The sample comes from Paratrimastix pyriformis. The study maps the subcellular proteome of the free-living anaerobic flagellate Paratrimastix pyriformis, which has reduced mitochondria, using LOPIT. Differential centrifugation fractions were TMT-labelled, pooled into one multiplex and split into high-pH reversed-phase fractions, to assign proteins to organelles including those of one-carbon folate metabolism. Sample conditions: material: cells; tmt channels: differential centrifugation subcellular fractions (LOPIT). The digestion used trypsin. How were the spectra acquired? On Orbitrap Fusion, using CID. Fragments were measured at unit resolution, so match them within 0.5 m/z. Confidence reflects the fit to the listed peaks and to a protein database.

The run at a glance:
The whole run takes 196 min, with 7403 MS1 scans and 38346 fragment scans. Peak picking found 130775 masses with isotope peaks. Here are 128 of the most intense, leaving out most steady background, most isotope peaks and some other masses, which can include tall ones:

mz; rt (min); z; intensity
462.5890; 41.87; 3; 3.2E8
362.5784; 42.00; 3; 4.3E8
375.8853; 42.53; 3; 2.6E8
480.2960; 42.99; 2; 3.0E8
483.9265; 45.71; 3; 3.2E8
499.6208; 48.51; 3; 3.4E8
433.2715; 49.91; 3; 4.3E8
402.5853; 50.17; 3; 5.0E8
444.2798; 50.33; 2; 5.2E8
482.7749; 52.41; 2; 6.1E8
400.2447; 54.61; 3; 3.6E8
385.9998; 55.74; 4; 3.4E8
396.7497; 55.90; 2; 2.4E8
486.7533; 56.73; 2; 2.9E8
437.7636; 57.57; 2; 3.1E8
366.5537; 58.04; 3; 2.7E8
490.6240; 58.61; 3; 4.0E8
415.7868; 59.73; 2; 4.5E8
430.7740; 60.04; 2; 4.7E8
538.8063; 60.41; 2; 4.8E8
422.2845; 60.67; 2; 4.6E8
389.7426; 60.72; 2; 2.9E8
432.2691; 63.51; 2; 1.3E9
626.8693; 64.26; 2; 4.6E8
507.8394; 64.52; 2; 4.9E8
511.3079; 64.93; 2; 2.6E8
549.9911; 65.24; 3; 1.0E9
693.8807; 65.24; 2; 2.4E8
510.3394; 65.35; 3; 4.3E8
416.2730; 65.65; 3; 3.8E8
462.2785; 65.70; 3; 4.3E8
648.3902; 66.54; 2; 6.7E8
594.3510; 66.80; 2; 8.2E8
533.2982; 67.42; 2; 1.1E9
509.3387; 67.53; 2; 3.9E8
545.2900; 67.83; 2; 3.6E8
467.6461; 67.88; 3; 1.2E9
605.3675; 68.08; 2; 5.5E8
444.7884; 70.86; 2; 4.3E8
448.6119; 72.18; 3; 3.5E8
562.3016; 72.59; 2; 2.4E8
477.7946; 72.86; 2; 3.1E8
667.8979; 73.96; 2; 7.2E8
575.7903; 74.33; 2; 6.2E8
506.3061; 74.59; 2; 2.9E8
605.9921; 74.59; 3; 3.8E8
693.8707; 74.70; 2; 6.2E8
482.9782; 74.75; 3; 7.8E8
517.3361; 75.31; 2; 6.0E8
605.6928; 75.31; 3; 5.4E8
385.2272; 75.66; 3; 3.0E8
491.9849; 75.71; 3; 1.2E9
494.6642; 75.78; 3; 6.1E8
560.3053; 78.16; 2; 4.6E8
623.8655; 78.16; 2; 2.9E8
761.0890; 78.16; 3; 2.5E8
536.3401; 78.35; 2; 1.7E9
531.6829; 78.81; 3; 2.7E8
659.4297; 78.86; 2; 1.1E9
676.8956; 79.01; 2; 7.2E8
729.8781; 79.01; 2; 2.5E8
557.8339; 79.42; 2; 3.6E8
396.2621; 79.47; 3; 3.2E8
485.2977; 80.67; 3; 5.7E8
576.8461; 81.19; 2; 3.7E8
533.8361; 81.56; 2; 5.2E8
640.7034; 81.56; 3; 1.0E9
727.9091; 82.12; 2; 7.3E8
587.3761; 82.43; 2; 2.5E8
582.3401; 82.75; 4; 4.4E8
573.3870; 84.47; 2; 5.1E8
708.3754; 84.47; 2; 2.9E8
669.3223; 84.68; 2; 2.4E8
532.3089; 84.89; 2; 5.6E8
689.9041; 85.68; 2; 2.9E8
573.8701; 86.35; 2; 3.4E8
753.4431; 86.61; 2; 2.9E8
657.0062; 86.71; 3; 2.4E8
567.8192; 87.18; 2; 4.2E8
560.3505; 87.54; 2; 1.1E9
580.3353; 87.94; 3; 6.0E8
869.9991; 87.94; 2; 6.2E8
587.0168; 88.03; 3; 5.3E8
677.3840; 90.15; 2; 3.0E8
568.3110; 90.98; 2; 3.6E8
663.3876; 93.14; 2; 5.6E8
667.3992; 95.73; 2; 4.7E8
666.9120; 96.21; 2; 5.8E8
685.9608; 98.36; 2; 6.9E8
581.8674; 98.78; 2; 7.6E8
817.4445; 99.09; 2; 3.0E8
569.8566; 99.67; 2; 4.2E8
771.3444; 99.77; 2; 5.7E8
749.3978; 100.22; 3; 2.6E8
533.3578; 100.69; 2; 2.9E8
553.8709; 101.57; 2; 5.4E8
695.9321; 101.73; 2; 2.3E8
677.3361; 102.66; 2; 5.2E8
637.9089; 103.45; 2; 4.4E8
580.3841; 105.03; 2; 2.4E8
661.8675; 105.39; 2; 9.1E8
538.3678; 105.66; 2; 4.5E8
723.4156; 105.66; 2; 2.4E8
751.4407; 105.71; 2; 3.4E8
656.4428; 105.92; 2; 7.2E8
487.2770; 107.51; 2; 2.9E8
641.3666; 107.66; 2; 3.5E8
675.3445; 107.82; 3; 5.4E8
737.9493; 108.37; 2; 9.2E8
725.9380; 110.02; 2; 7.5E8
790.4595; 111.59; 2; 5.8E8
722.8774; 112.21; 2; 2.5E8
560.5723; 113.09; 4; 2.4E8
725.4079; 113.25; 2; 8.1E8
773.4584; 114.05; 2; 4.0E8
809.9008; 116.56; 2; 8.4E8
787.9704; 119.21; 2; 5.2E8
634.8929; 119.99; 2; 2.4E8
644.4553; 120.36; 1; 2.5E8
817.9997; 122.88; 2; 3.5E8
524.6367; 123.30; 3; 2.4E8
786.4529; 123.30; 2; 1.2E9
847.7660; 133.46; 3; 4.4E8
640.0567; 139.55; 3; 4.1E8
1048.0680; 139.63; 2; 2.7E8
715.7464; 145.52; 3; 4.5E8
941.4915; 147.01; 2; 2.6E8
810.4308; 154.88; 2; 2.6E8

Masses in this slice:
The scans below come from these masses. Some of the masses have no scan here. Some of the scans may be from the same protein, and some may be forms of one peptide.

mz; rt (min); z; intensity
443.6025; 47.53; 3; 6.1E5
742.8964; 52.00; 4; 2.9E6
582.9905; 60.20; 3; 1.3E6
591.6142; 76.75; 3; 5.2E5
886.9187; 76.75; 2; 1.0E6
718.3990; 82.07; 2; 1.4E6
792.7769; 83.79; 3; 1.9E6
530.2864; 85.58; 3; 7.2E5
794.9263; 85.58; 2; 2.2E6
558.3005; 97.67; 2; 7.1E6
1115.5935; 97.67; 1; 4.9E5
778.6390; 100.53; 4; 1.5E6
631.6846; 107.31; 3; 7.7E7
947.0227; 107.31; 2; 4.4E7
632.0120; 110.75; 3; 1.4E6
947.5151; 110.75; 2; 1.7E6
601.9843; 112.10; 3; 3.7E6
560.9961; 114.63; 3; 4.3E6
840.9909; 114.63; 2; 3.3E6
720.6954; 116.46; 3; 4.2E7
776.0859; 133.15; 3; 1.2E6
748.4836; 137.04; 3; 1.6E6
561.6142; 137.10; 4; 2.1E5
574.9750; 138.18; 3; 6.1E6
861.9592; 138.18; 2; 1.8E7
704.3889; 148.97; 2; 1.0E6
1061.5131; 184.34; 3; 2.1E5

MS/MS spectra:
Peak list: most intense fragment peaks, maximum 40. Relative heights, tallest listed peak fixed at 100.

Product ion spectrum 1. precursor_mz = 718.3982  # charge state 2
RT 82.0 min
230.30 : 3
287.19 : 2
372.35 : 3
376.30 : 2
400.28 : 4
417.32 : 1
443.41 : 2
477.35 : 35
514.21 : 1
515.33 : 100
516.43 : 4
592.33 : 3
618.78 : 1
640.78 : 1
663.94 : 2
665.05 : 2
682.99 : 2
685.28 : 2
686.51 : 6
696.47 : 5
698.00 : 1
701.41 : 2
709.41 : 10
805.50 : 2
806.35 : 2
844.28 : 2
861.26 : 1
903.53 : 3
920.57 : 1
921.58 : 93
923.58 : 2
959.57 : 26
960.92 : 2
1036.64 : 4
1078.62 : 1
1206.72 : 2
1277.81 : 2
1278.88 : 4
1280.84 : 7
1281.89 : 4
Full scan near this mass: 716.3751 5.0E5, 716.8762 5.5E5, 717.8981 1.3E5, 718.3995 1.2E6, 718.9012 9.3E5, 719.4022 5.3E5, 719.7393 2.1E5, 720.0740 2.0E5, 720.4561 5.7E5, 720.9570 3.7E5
Top candidate: [TMT6plex]-GLDPTMDTK[TMT6plex], probability 99%
Protein: Polyadenylate-binding protein (PAPYR_3454, A0ABQ8UML7)
Ions assigned: y1+ = 376.30; y2+ = 477.35; y3+ = 592.33; y6+ = 921.58; y7+ = 1036.64; b1+ = 287.19; b2+ = 400.28; b3+ = 515.33; b7+ = 959.57; y5-H2O+ = 806.35; y6-H2O+ = 903.53; a2+ = 372.35; precursor-H2O++ = 709.41; b3+ iso1 = 516.43

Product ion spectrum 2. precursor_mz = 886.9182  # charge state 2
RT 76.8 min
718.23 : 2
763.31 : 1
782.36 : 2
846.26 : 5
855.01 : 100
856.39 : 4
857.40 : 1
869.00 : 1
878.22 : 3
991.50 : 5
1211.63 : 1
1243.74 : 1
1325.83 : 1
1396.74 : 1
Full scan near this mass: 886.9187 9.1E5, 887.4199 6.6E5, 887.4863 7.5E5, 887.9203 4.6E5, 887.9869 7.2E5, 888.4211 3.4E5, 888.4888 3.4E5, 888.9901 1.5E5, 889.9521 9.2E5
Top candidate: [TMT6plex]-M[Oxidation]ANGYPMPSSYGPR, probability 90%
Protein: Polyadenylate-binding protein (PAPYR_3454, A0ABQ8UML7)
Ions assigned: y9+ = 991.50; b5+ = 782.36; precursor-H2O++ = 878.22

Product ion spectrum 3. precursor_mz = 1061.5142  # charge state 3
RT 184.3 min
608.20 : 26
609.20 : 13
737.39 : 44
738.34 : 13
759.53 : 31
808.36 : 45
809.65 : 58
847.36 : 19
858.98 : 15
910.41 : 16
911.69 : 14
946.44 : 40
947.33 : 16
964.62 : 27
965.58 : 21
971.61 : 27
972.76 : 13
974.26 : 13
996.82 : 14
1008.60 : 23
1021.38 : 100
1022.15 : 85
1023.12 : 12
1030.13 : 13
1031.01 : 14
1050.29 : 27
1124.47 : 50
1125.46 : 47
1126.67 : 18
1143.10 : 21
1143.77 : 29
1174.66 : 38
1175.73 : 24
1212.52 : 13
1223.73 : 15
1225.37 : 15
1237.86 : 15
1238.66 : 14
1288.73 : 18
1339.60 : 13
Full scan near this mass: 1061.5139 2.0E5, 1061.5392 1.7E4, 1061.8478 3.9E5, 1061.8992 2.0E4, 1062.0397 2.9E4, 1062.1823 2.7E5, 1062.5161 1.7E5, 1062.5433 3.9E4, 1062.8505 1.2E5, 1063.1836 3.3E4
Top candidate: [TMT6plex]-GDQTSEVIDPFVVVETIGC[Carbamidomethyl]VAEDC[Carbamidomethyl]ASR, probability 90%
Protein: Phosphoinositide phospholipase C (PAPYR_2816, A0ABQ8UP53)
Ions assigned: y5+ = 608.20; y6+ = 737.39; y7+ = 808.36; y10+ = 1124.47; b6+ = 847.36; b7+ = 946.44; b9+ = 1174.66; b17++ = 1030.13; b21++ = 1223.73; b16-H2O++ = 964.62; b17-H2O++ = 1021.38; y5+ iso1 = 609.20; y6+ iso1 = 738.34; b7+ iso1 = 947.33; b9+ iso1 = 1175.73

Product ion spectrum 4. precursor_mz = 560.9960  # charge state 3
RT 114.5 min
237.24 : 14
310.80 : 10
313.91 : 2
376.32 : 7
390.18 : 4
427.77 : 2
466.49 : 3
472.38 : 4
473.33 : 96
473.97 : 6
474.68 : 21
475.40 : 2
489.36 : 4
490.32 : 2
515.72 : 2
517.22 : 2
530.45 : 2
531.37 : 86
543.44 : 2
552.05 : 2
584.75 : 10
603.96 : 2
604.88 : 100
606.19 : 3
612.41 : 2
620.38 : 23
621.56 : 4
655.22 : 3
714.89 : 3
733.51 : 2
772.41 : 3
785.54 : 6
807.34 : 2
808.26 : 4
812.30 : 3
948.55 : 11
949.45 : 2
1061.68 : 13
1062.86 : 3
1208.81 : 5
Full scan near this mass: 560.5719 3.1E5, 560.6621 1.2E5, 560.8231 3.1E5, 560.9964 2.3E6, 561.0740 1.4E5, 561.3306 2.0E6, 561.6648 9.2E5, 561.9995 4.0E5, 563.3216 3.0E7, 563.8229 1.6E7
Top candidate: [TMT6plex]-QQIGEYLFPK[TMT6plex], probability 99%
Protein: Polyadenylate-binding protein (PAPYR_3454, A0ABQ8UML7)
Ions assigned: y1+ = 376.32; y2+ = 473.33; y2++ = 237.24; y3+ = 620.38; y3++ = 310.80; b5+ = 785.54; b6+ = 948.55; b6++ = 474.68; b7+ = 1061.68; b7++ = 531.37; b8+ = 1208.81; b8++ = 604.88; y3+ iso1 = 621.56; b6+ iso1 = 949.45; b7+ iso1 = 1062.86

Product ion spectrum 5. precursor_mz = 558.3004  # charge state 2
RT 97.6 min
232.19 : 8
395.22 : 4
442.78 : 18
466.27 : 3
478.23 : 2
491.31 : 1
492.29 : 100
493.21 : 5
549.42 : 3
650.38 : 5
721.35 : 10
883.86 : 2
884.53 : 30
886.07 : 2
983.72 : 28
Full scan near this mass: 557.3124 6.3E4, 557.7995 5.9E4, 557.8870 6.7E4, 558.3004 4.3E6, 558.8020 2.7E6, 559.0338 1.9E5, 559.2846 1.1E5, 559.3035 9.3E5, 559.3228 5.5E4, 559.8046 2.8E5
Top candidate: [TMT6plex]-SLGYAYVN, probability 99%
Protein: Polyadenylate-binding protein (PAPYR_3454, A0ABQ8UML7)
Ions assigned: y2+ = 232.19; y3+ = 395.22; y4+ = 466.27; b4+ = 650.38; b5+ = 721.35; b6+ = 884.53; b7+ = 983.72; precursor-H2O++ = 549.42

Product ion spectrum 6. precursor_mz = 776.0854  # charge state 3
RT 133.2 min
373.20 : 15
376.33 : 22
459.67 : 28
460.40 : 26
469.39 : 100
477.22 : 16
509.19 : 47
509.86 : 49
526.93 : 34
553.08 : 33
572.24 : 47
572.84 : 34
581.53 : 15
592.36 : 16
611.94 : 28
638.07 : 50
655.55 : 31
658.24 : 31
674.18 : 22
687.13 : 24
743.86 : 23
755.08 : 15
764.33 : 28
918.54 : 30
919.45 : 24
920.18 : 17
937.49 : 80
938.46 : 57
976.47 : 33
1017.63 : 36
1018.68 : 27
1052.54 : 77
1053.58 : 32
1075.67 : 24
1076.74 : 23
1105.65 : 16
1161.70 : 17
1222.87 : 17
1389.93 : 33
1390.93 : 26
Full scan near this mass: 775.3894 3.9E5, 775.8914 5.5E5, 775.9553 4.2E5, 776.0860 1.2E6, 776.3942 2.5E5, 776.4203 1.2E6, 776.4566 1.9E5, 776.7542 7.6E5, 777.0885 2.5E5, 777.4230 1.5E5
Compared with scan 1, the neutral mass is about 890.45 Da heavier. Recurring here: scan 1's y1+, y2+ and y3+.
Top candidate: [TMT6plex]-SGVANLFVSGLDPTM[Oxidation]DTK[TMT6plex], probability 99%
Protein: Polyadenylate-binding protein (PAPYR_3454, A0ABQ8UML7)
Ions assigned: y1+ = 376.33; y2+ = 477.22; y3+ = 592.36; y6+ = 937.49; y6++ = 469.39; y7+ = 1052.54; y7++ = 526.93; y9++ = 611.94; y10++ = 655.55; b5+ = 658.24; b7+ = 918.54; b8+ = 1017.63; b9++ = 553.08; b10+ = 1161.70; b10++ = 581.53; b11++ = 638.07; b13++ = 743.86; b17++ = 976.47; b10-H2O++ = 572.24; y6+ iso1 = 938.46; b8+ iso1 = 1018.68; y7+ iso1 = 1053.58

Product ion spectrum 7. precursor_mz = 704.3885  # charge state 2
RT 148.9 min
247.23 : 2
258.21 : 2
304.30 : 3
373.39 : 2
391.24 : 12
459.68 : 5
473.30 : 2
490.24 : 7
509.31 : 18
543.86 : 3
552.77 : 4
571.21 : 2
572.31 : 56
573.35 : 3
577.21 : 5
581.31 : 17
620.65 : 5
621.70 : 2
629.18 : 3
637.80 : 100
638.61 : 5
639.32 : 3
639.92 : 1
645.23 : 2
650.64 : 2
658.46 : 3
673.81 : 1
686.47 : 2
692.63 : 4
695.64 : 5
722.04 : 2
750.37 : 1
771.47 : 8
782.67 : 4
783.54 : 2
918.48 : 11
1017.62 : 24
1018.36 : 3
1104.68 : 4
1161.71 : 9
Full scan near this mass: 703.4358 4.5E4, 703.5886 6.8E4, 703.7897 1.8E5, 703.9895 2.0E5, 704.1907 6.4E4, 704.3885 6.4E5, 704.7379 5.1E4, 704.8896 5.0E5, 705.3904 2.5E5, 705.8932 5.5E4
Relative to scan 6, the neutral mass is about 918.47 Da lighter. Shared peaks include scan 6's b5+, b8+ and b10+.
Top candidate: [TMT6plex]-SGVANLFVSGLD, probability 99%
Protein: Polyadenylate-binding protein (PAPYR_3454, A0ABQ8UML7)
Ions assigned: y2+ = 247.23; y3+ = 304.30; y4+ = 391.24; y5+ = 490.24; b3+ = 473.30; b5+ = 658.46; b6+ = 771.47; b8+ = 1017.62; b9+ = 1104.68; b10+ = 1161.71; b7+ or y9-NH3+ = 918.48; precursor-H2O++ = 695.64

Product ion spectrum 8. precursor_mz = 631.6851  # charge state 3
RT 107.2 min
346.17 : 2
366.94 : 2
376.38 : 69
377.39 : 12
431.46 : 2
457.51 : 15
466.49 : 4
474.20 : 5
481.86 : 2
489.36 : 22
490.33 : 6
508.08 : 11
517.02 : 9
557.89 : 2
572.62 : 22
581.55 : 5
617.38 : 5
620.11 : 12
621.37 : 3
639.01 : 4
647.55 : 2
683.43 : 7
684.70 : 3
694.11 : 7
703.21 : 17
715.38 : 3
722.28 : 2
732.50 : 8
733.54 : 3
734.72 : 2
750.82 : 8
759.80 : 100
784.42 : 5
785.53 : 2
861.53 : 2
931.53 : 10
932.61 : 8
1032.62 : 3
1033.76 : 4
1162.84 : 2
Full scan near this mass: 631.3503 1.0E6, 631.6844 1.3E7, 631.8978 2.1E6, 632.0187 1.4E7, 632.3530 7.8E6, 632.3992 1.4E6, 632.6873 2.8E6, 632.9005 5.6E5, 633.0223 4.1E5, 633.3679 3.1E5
Top candidate: [TMT6plex]-NLPETFTEDQLK[TMT6plex], probability 99%
Protein: Polyadenylate-binding protein (PAPYR_3454, A0ABQ8UML7)
Ions assigned: y1+ = 376.38; y2+ = 489.36; y3+ = 617.38; y4+ = 732.50; y4++ = 366.94; y5+ = 861.53; y6++ = 481.86; b4+ = 683.43; b5+ = 784.42; b6+ = 931.53; b6++ = 466.49; b7+ = 1032.62; b7++ = 517.02; b8++ = 581.55; b9++ = 639.01; b10++ = 703.21; b11++ = 759.80; y4-NH3+ = 715.38; b7-H2O++ = 508.08; b6-H2O++ or b2+ = 457.51; b11-H2O++ or b11-NH3++ = 750.82; y1+ iso1 = 377.39; y2+ iso1 = 490.33; y4+ iso1 = 733.54; b5+ iso1 = 785.53

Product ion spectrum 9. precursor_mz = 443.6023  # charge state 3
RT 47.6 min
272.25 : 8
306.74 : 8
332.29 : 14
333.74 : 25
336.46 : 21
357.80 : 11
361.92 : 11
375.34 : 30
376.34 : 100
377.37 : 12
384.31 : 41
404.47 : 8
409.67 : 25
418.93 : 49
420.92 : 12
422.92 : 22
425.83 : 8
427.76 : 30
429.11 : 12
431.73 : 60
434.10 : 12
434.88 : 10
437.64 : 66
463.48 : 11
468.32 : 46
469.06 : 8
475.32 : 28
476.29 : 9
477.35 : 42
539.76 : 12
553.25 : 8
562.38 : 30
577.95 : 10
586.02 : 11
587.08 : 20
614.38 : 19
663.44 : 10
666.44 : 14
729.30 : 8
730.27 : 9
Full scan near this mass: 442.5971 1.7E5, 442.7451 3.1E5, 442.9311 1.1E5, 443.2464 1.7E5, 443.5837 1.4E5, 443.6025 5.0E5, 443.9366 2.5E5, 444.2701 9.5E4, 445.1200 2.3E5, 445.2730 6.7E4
Top candidate: [TMT6plex]-HGEITSVK[TMT6plex], probability 98%
Protein: Polyadenylate-binding protein (PAPYR_3454, A0ABQ8UML7)
Ions assigned: y1+ = 376.34; y2+ = 475.32; y3+ = 562.38; y4+ = 663.44; y4++ = 332.29; b3+ = 553.25; b4+ = 666.44; b4++ = 333.74; b5++ = 384.31; b6++ = 427.76; b7++ = 477.35; b5-H2O++ = 375.34; b6-H2O++ = 418.93; b7-H2O++ = 468.32; precursor-H2O+++ = 437.64; y1+ iso1 = 377.37; y2+ iso1 = 476.29

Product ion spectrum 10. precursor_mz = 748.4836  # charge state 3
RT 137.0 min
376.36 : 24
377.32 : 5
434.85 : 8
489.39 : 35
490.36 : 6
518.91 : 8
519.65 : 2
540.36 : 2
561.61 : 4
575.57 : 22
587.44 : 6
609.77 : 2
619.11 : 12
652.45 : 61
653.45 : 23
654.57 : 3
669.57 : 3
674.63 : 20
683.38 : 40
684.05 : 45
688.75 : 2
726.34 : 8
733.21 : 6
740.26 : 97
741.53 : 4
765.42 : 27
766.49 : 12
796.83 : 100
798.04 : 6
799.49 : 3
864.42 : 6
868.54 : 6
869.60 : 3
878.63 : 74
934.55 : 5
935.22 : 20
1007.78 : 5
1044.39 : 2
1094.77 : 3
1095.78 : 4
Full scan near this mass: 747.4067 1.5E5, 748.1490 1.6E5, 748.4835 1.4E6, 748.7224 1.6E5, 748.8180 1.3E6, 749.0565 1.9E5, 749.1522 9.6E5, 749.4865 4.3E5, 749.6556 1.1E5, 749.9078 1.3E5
Top candidate: [TMT6plex]-K[TMT6plex]PLAPALSELIYLK[TMT6plex], probability 99%
Protein: Phosphoinositide phospholipase C (PAPYR_2816, A0ABQ8UP53)
Ions assigned: y1+ = 376.36; y2+ = 489.39; y3+ = 652.45; y4+ = 765.42; y5+ = 878.63; y6+ = 1007.78; y7+ = 1094.77; y10++ = 688.75; b1+ = 587.44; b4+ = 868.54; b4++ = 434.85; b6++ = 518.91; b7++ = 575.57; b8++ = 619.11; b9++ = 683.38; b10++ = 740.26; b11++ = 796.83; b13++ = 934.55; b9-H2O++ = 674.63; y1+ iso1 = 377.32; y2+ iso1 = 490.36; y3+ iso1 = 653.45; y4+ iso1 = 766.49; b4+ iso1 = 869.60

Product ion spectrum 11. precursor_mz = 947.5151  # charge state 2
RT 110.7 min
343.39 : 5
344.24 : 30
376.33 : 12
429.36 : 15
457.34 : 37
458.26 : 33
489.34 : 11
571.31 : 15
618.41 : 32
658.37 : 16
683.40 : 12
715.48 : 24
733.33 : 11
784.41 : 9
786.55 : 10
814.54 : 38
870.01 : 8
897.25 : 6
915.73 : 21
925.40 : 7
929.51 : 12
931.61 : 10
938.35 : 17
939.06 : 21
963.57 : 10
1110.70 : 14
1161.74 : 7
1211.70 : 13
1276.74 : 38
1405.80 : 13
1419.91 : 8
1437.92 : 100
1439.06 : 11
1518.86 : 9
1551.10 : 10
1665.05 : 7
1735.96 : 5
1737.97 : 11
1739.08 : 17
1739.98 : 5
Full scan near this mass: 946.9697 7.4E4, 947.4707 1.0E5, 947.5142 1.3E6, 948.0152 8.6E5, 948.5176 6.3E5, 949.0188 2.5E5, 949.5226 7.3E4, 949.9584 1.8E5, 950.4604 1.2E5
Relative to scan 8, this peptide measures about 0.98 Da heavier. Recurring here: scan 8's b4+, b5+, b6+, y1+ and y2+.
Top candidate: [TMT6plex]-NLPETFTEDQ[Deamidated]LK[TMT6plex], probability 99%
Protein: Polyadenylate-binding protein (PAPYR_3454, A0ABQ8UML7)
Ions assigned: y1+ = 376.33; y2+ = 489.34; y3+ = 618.41; y4+ = 733.33; y6+ = 963.57; y7+ = 1110.70; y8+ = 1211.70; y10+ = 1437.92; y11+ = 1551.10; b1+ = 344.24; b2+ = 457.34; b4+ = 683.40; b5+ = 784.41; b6+ = 931.61; b8+ = 1161.74; b9+ = 1276.74; b10+ = 1405.80; b11+ = 1518.86; y4-H2O+ = 715.48; y10-H2O+ = 1419.91; a2+ = 429.36; precursor-H2O++ = 938.35; y10+ iso1 = 1439.06

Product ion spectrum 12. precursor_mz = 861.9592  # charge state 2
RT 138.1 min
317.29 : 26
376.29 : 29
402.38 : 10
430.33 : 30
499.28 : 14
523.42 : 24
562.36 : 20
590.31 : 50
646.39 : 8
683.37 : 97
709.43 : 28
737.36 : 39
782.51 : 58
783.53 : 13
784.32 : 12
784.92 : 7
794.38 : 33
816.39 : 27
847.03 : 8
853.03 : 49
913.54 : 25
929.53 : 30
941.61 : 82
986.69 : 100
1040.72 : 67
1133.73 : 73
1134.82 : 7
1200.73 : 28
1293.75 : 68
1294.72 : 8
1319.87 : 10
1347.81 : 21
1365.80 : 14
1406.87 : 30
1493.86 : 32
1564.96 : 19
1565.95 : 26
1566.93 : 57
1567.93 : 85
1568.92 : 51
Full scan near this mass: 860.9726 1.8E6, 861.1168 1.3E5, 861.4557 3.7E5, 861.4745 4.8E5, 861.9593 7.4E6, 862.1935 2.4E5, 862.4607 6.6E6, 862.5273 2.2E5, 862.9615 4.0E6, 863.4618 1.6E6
Top candidate: [TMT6plex]-SLC[Carbamidomethyl]FGFVC[Carbamidomethyl]FK[TMT6plex], probability 99%
Protein: Polyadenylate-binding protein (PAPYR_3454, A0ABQ8UML7)
Ions assigned: y1+ = 376.29; y2+ = 523.42; y3+ = 683.37; y4+ = 782.51; y5+ = 929.53; y6+ = 986.69; y7+ = 1133.73; y8+ = 1293.75; y9+ = 1406.87; b1+ = 317.29; b2+ = 430.33; b3+ = 590.31; b4+ = 737.36; b5+ = 794.38; b6+ = 941.61; b7+ = 1040.72; b8+ = 1200.73; b9+ = 1347.81; a2+ = 402.38; a3+ = 562.36; a4+ = 709.43; a6+ = 913.54; precursor-H2O++ = 853.03; y4+ iso1 = 783.53; y7+ iso1 = 1134.82; y8+ iso1 = 1294.72

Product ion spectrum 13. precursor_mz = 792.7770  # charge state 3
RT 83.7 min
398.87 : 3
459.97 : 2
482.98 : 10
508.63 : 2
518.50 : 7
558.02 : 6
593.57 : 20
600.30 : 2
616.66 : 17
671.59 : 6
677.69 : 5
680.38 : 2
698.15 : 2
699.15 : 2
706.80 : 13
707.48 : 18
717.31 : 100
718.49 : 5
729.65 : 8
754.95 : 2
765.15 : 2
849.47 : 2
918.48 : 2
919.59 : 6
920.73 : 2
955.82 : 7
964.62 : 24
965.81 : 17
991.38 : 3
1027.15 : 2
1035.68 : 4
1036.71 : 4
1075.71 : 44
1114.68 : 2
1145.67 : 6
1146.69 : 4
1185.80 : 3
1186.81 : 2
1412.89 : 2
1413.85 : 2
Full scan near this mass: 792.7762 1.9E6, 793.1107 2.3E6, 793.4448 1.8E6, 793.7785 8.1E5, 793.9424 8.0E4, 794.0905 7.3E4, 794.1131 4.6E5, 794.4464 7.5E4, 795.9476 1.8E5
Top candidate: NLPAAGRPAAPEPVAPAPVAASVPR, probability 99%
Protein: Polyadenylate-binding protein (PAPYR_3454, A0ABQ8UML7)
Ions assigned: y6+ = 600.30; y8++ = 398.87; y10+ = 964.62; y10++ = 482.98; y11+ = 1035.68; y11++ = 518.50; y13++ = 616.66; y15++ = 729.65; y20++ = 955.82; y21++ = 991.38; y23+++ = 717.31; b7+ = 680.38; b10+ = 919.59; b12+ = 1145.67; b14++ = 671.59; b15+ = 1412.89; b15++ = 706.80; b15-H2O++ = 698.15; b10+ iso1 = 920.73; y10+ iso1 = 965.81; b12+ iso1 = 1146.69

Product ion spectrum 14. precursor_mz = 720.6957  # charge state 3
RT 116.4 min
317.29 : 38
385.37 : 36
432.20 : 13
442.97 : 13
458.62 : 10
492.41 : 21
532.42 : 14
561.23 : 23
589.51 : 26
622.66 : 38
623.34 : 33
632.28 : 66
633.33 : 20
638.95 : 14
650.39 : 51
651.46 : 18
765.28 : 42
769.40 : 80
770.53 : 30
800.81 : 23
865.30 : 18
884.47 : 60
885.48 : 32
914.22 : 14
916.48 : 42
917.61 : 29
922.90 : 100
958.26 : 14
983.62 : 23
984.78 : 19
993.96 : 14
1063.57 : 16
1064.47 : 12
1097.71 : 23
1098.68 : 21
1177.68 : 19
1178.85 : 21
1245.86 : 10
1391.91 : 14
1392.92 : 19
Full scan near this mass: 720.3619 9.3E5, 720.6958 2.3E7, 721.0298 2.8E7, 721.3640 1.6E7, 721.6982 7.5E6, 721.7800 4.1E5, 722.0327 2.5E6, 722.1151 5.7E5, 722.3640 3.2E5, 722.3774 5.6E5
Against scan 5, the neutral mass is about 1044.48 Da heavier. Shared peaks include scan 5's b4+, b6+ and b7+.
Top candidate: [TMT6plex]-SLGYAYVNFFHAEDAAR, probability 99%
Protein: Polyadenylate-binding protein (PAPYR_3454, A0ABQ8UML7)
Ions assigned: y4+ = 432.20; y5+ = 561.23; y6+ = 632.28; y7+ = 769.40; y7++ = 385.37; y8+ = 916.48; y8++ = 458.62; y9+ = 1063.57; y9++ = 532.42; y10+ = 1177.68; y10++ = 589.51; y11++ = 638.95; b4+ = 650.39; b6+ = 884.47; b6++ = 442.97; b7+ = 983.62; b7++ = 492.41; b8+ = 1097.71; b9++ = 622.66; b10+ = 1391.91; b11++ = 765.28; b12++ = 800.81; b13++ = 865.30; b15++ = 958.26; b16++ = 993.96; y3+ or b1+ = 317.29; y16++ or b14++ = 922.90; y6+ iso1 = 633.33; b4+ iso1 = 651.46; y7+ iso1 = 770.53; b6+ iso1 = 885.48; y8+ iso1 = 917.61; y9+ iso1 = 1064.47

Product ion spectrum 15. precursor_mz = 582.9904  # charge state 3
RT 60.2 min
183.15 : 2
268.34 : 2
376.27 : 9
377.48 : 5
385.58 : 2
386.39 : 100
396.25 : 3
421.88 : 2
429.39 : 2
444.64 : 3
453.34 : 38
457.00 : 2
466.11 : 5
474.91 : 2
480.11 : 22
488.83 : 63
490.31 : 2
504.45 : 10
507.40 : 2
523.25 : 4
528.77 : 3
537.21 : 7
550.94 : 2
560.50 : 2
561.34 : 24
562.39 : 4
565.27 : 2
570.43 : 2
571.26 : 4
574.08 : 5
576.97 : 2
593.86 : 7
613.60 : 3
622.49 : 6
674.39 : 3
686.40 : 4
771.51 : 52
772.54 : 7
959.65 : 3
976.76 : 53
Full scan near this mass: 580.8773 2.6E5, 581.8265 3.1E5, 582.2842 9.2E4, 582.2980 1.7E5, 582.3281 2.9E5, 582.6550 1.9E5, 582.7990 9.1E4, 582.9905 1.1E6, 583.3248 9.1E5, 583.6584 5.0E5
Top candidate: [TMT6plex]-AQSAM[Oxidation]NGAPLGQK[TMT6plex], probability 99%
Protein: Polyadenylate-binding protein (PAPYR_3454, A0ABQ8UML7)
Ions assigned: y1+ = 376.27; y2+ = 504.45; y3+ = 561.34; y4+ = 674.39; y5+ = 771.51; y5++ = 386.39; y6++ = 421.88; y8++ = 507.40; b2+ = 429.39; b7++ = 453.34; b8++ = 488.83; b9++ = 537.21; b10++ = 593.86; b11++ = 622.49; b12++ = 686.40; b8-H2O++ or b8-NH3++ = 480.11; y3+ iso1 = 562.39; y5+ iso1 = 772.54

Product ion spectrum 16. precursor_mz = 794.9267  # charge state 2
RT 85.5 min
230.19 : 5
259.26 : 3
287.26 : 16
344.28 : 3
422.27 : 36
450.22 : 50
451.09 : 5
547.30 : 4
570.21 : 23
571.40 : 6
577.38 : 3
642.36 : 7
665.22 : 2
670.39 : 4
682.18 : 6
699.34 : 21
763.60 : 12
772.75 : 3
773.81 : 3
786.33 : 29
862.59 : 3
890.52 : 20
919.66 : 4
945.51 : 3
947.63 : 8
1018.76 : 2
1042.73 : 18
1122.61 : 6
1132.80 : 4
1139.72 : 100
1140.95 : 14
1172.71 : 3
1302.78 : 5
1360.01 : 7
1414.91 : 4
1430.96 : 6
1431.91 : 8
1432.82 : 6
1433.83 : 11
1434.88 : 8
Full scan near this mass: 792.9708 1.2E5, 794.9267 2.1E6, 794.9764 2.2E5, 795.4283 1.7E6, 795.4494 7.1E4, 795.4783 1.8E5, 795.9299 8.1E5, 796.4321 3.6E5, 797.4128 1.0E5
Top candidate: [TMT6plex]-GYPPFVGPQQNR, probability 99%
Protein: Polyadenylate-binding protein (PAPYR_3454, A0ABQ8UML7)
Ions assigned: y5+ = 642.36; y6+ = 699.34; y8+ = 945.51; y9+ = 1042.73; y10+ = 1139.72; y10++ = 570.21; y11+ = 1302.78; b1+ = 287.26; b2+ = 450.22; b3+ = 547.30; b6+ = 890.52; b7+ = 947.63; b9+ = 1172.71; b11+ = 1414.91; y10-NH3+ = 1122.61; a1+ = 259.26; a2+ = 422.27; a5+ = 763.60; a6+ = 862.59; a7+ = 919.66; precursor-H2O++ = 786.33; b2+ iso1 = 451.09

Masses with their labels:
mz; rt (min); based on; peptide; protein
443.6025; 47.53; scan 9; [TMT6plex]-HGEITSVK[TMT6plex]; Polyadenylate-binding protein (A0ABQ8UML7)
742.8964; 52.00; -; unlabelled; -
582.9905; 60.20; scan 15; [TMT6plex]-AQSAM[Oxidation]NGAPLGQK[TMT6plex]; Polyadenylate-binding protein (A0ABQ8UML7)
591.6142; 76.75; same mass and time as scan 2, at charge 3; [TMT6plex]-M[Oxidation]ANGYPMPSSYGPR; Polyadenylate-binding protein (A0ABQ8UML7)
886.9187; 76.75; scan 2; [TMT6plex]-M[Oxidation]ANGYPMPSSYGPR; Polyadenylate-binding protein (A0ABQ8UML7)
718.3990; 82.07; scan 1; [TMT6plex]-GLDPTMDTK[TMT6plex]; Polyadenylate-binding protein (A0ABQ8UML7)
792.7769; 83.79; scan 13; NLPAAGRPAAPEPVAPAPVAASVPR; Polyadenylate-binding protein (A0ABQ8UML7)
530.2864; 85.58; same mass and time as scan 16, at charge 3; [TMT6plex]-GYPPFVGPQQNR; Polyadenylate-binding protein (A0ABQ8UML7)
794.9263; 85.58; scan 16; [TMT6plex]-GYPPFVGPQQNR; Polyadenylate-binding protein (A0ABQ8UML7)
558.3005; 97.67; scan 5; [TMT6plex]-SLGYAYVN; Polyadenylate-binding protein (A0ABQ8UML7)
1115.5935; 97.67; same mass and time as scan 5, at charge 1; [TMT6plex]-SLGYAYVN; Polyadenylate-binding protein (A0ABQ8UML7)
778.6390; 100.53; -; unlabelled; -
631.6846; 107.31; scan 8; [TMT6plex]-NLPETFTEDQLK[TMT6plex]; Polyadenylate-binding protein (A0ABQ8UML7)
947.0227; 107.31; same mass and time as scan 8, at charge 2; [TMT6plex]-NLPETFTEDQLK[TMT6plex]; Polyadenylate-binding protein (A0ABQ8UML7)
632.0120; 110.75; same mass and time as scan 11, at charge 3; [TMT6plex]-NLPETFTEDQ[Deamidated]LK[TMT6plex]; Polyadenylate-binding protein (A0ABQ8UML7)
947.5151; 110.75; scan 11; [TMT6plex]-NLPETFTEDQ[Deamidated]LK[TMT6plex]; Polyadenylate-binding protein (A0ABQ8UML7)
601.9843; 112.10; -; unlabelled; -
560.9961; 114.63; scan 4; [TMT6plex]-QQIGEYLFPK[TMT6plex]; Polyadenylate-binding protein (A0ABQ8UML7)
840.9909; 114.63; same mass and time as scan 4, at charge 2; [TMT6plex]-QQIGEYLFPK[TMT6plex]; Polyadenylate-binding protein (A0ABQ8UML7)
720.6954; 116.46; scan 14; [TMT6plex]-SLGYAYVNFFHAEDAAR; Polyadenylate-binding protein (A0ABQ8UML7)
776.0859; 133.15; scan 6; [TMT6plex]-SGVANLFVSGLDPTM[Oxidation]DTK[TMT6plex]; Polyadenylate-binding protein (A0ABQ8UML7)
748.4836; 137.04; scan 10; [TMT6plex]-K[TMT6plex]PLAPALSELIYLK[TMT6plex]; Phosphoinositide phospholipase C (A0ABQ8UP53)
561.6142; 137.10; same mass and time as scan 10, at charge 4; [TMT6plex]-K[TMT6plex]PLAPALSELIYLK[TMT6plex]; Phosphoinositide phospholipase C (A0ABQ8UP53)
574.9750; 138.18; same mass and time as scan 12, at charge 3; [TMT6plex]-SLC[Carbamidomethyl]FGFVC[Carbamidomethyl]FK[TMT6plex]; Polyadenylate-binding protein (A0ABQ8UML7)
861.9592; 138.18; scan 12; [TMT6plex]-SLC[Carbamidomethyl]FGFVC[Carbamidomethyl]FK[TMT6plex]; Polyadenylate-binding protein (A0ABQ8UML7)
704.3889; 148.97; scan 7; [TMT6plex]-SGVANLFVSGLD; Polyadenylate-binding protein (A0ABQ8UML7)
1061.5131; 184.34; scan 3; [TMT6plex]-GDQTSEVIDPFVVVETIGC[Carbamidomethyl]VAEDC[Carbamidomethyl]ASR; Phosphoinositide phospholipase C (A0ABQ8UP53)

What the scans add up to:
- Scans 1, 2, 4, 5, 6, 7, 8, 9, 11, 12, 13, 14, 15 and 16: 13 peptides of Polyadenylate-binding protein (PAPYR_3454, A0ABQ8UML7). These scans cover residues 577-593, 622-639, 719-730, 831-838, 847-856, 864-876, 901-914, 949-960, 996-1020 and 1040-1049 of its 1102 residues.
- Scans 3 and 10: 2 peptides of Phosphoinositide phospholipase C (PAPYR_2816, A0ABQ8UP53). These scans cover residues 532-545 and 693-719 of its 805 residues.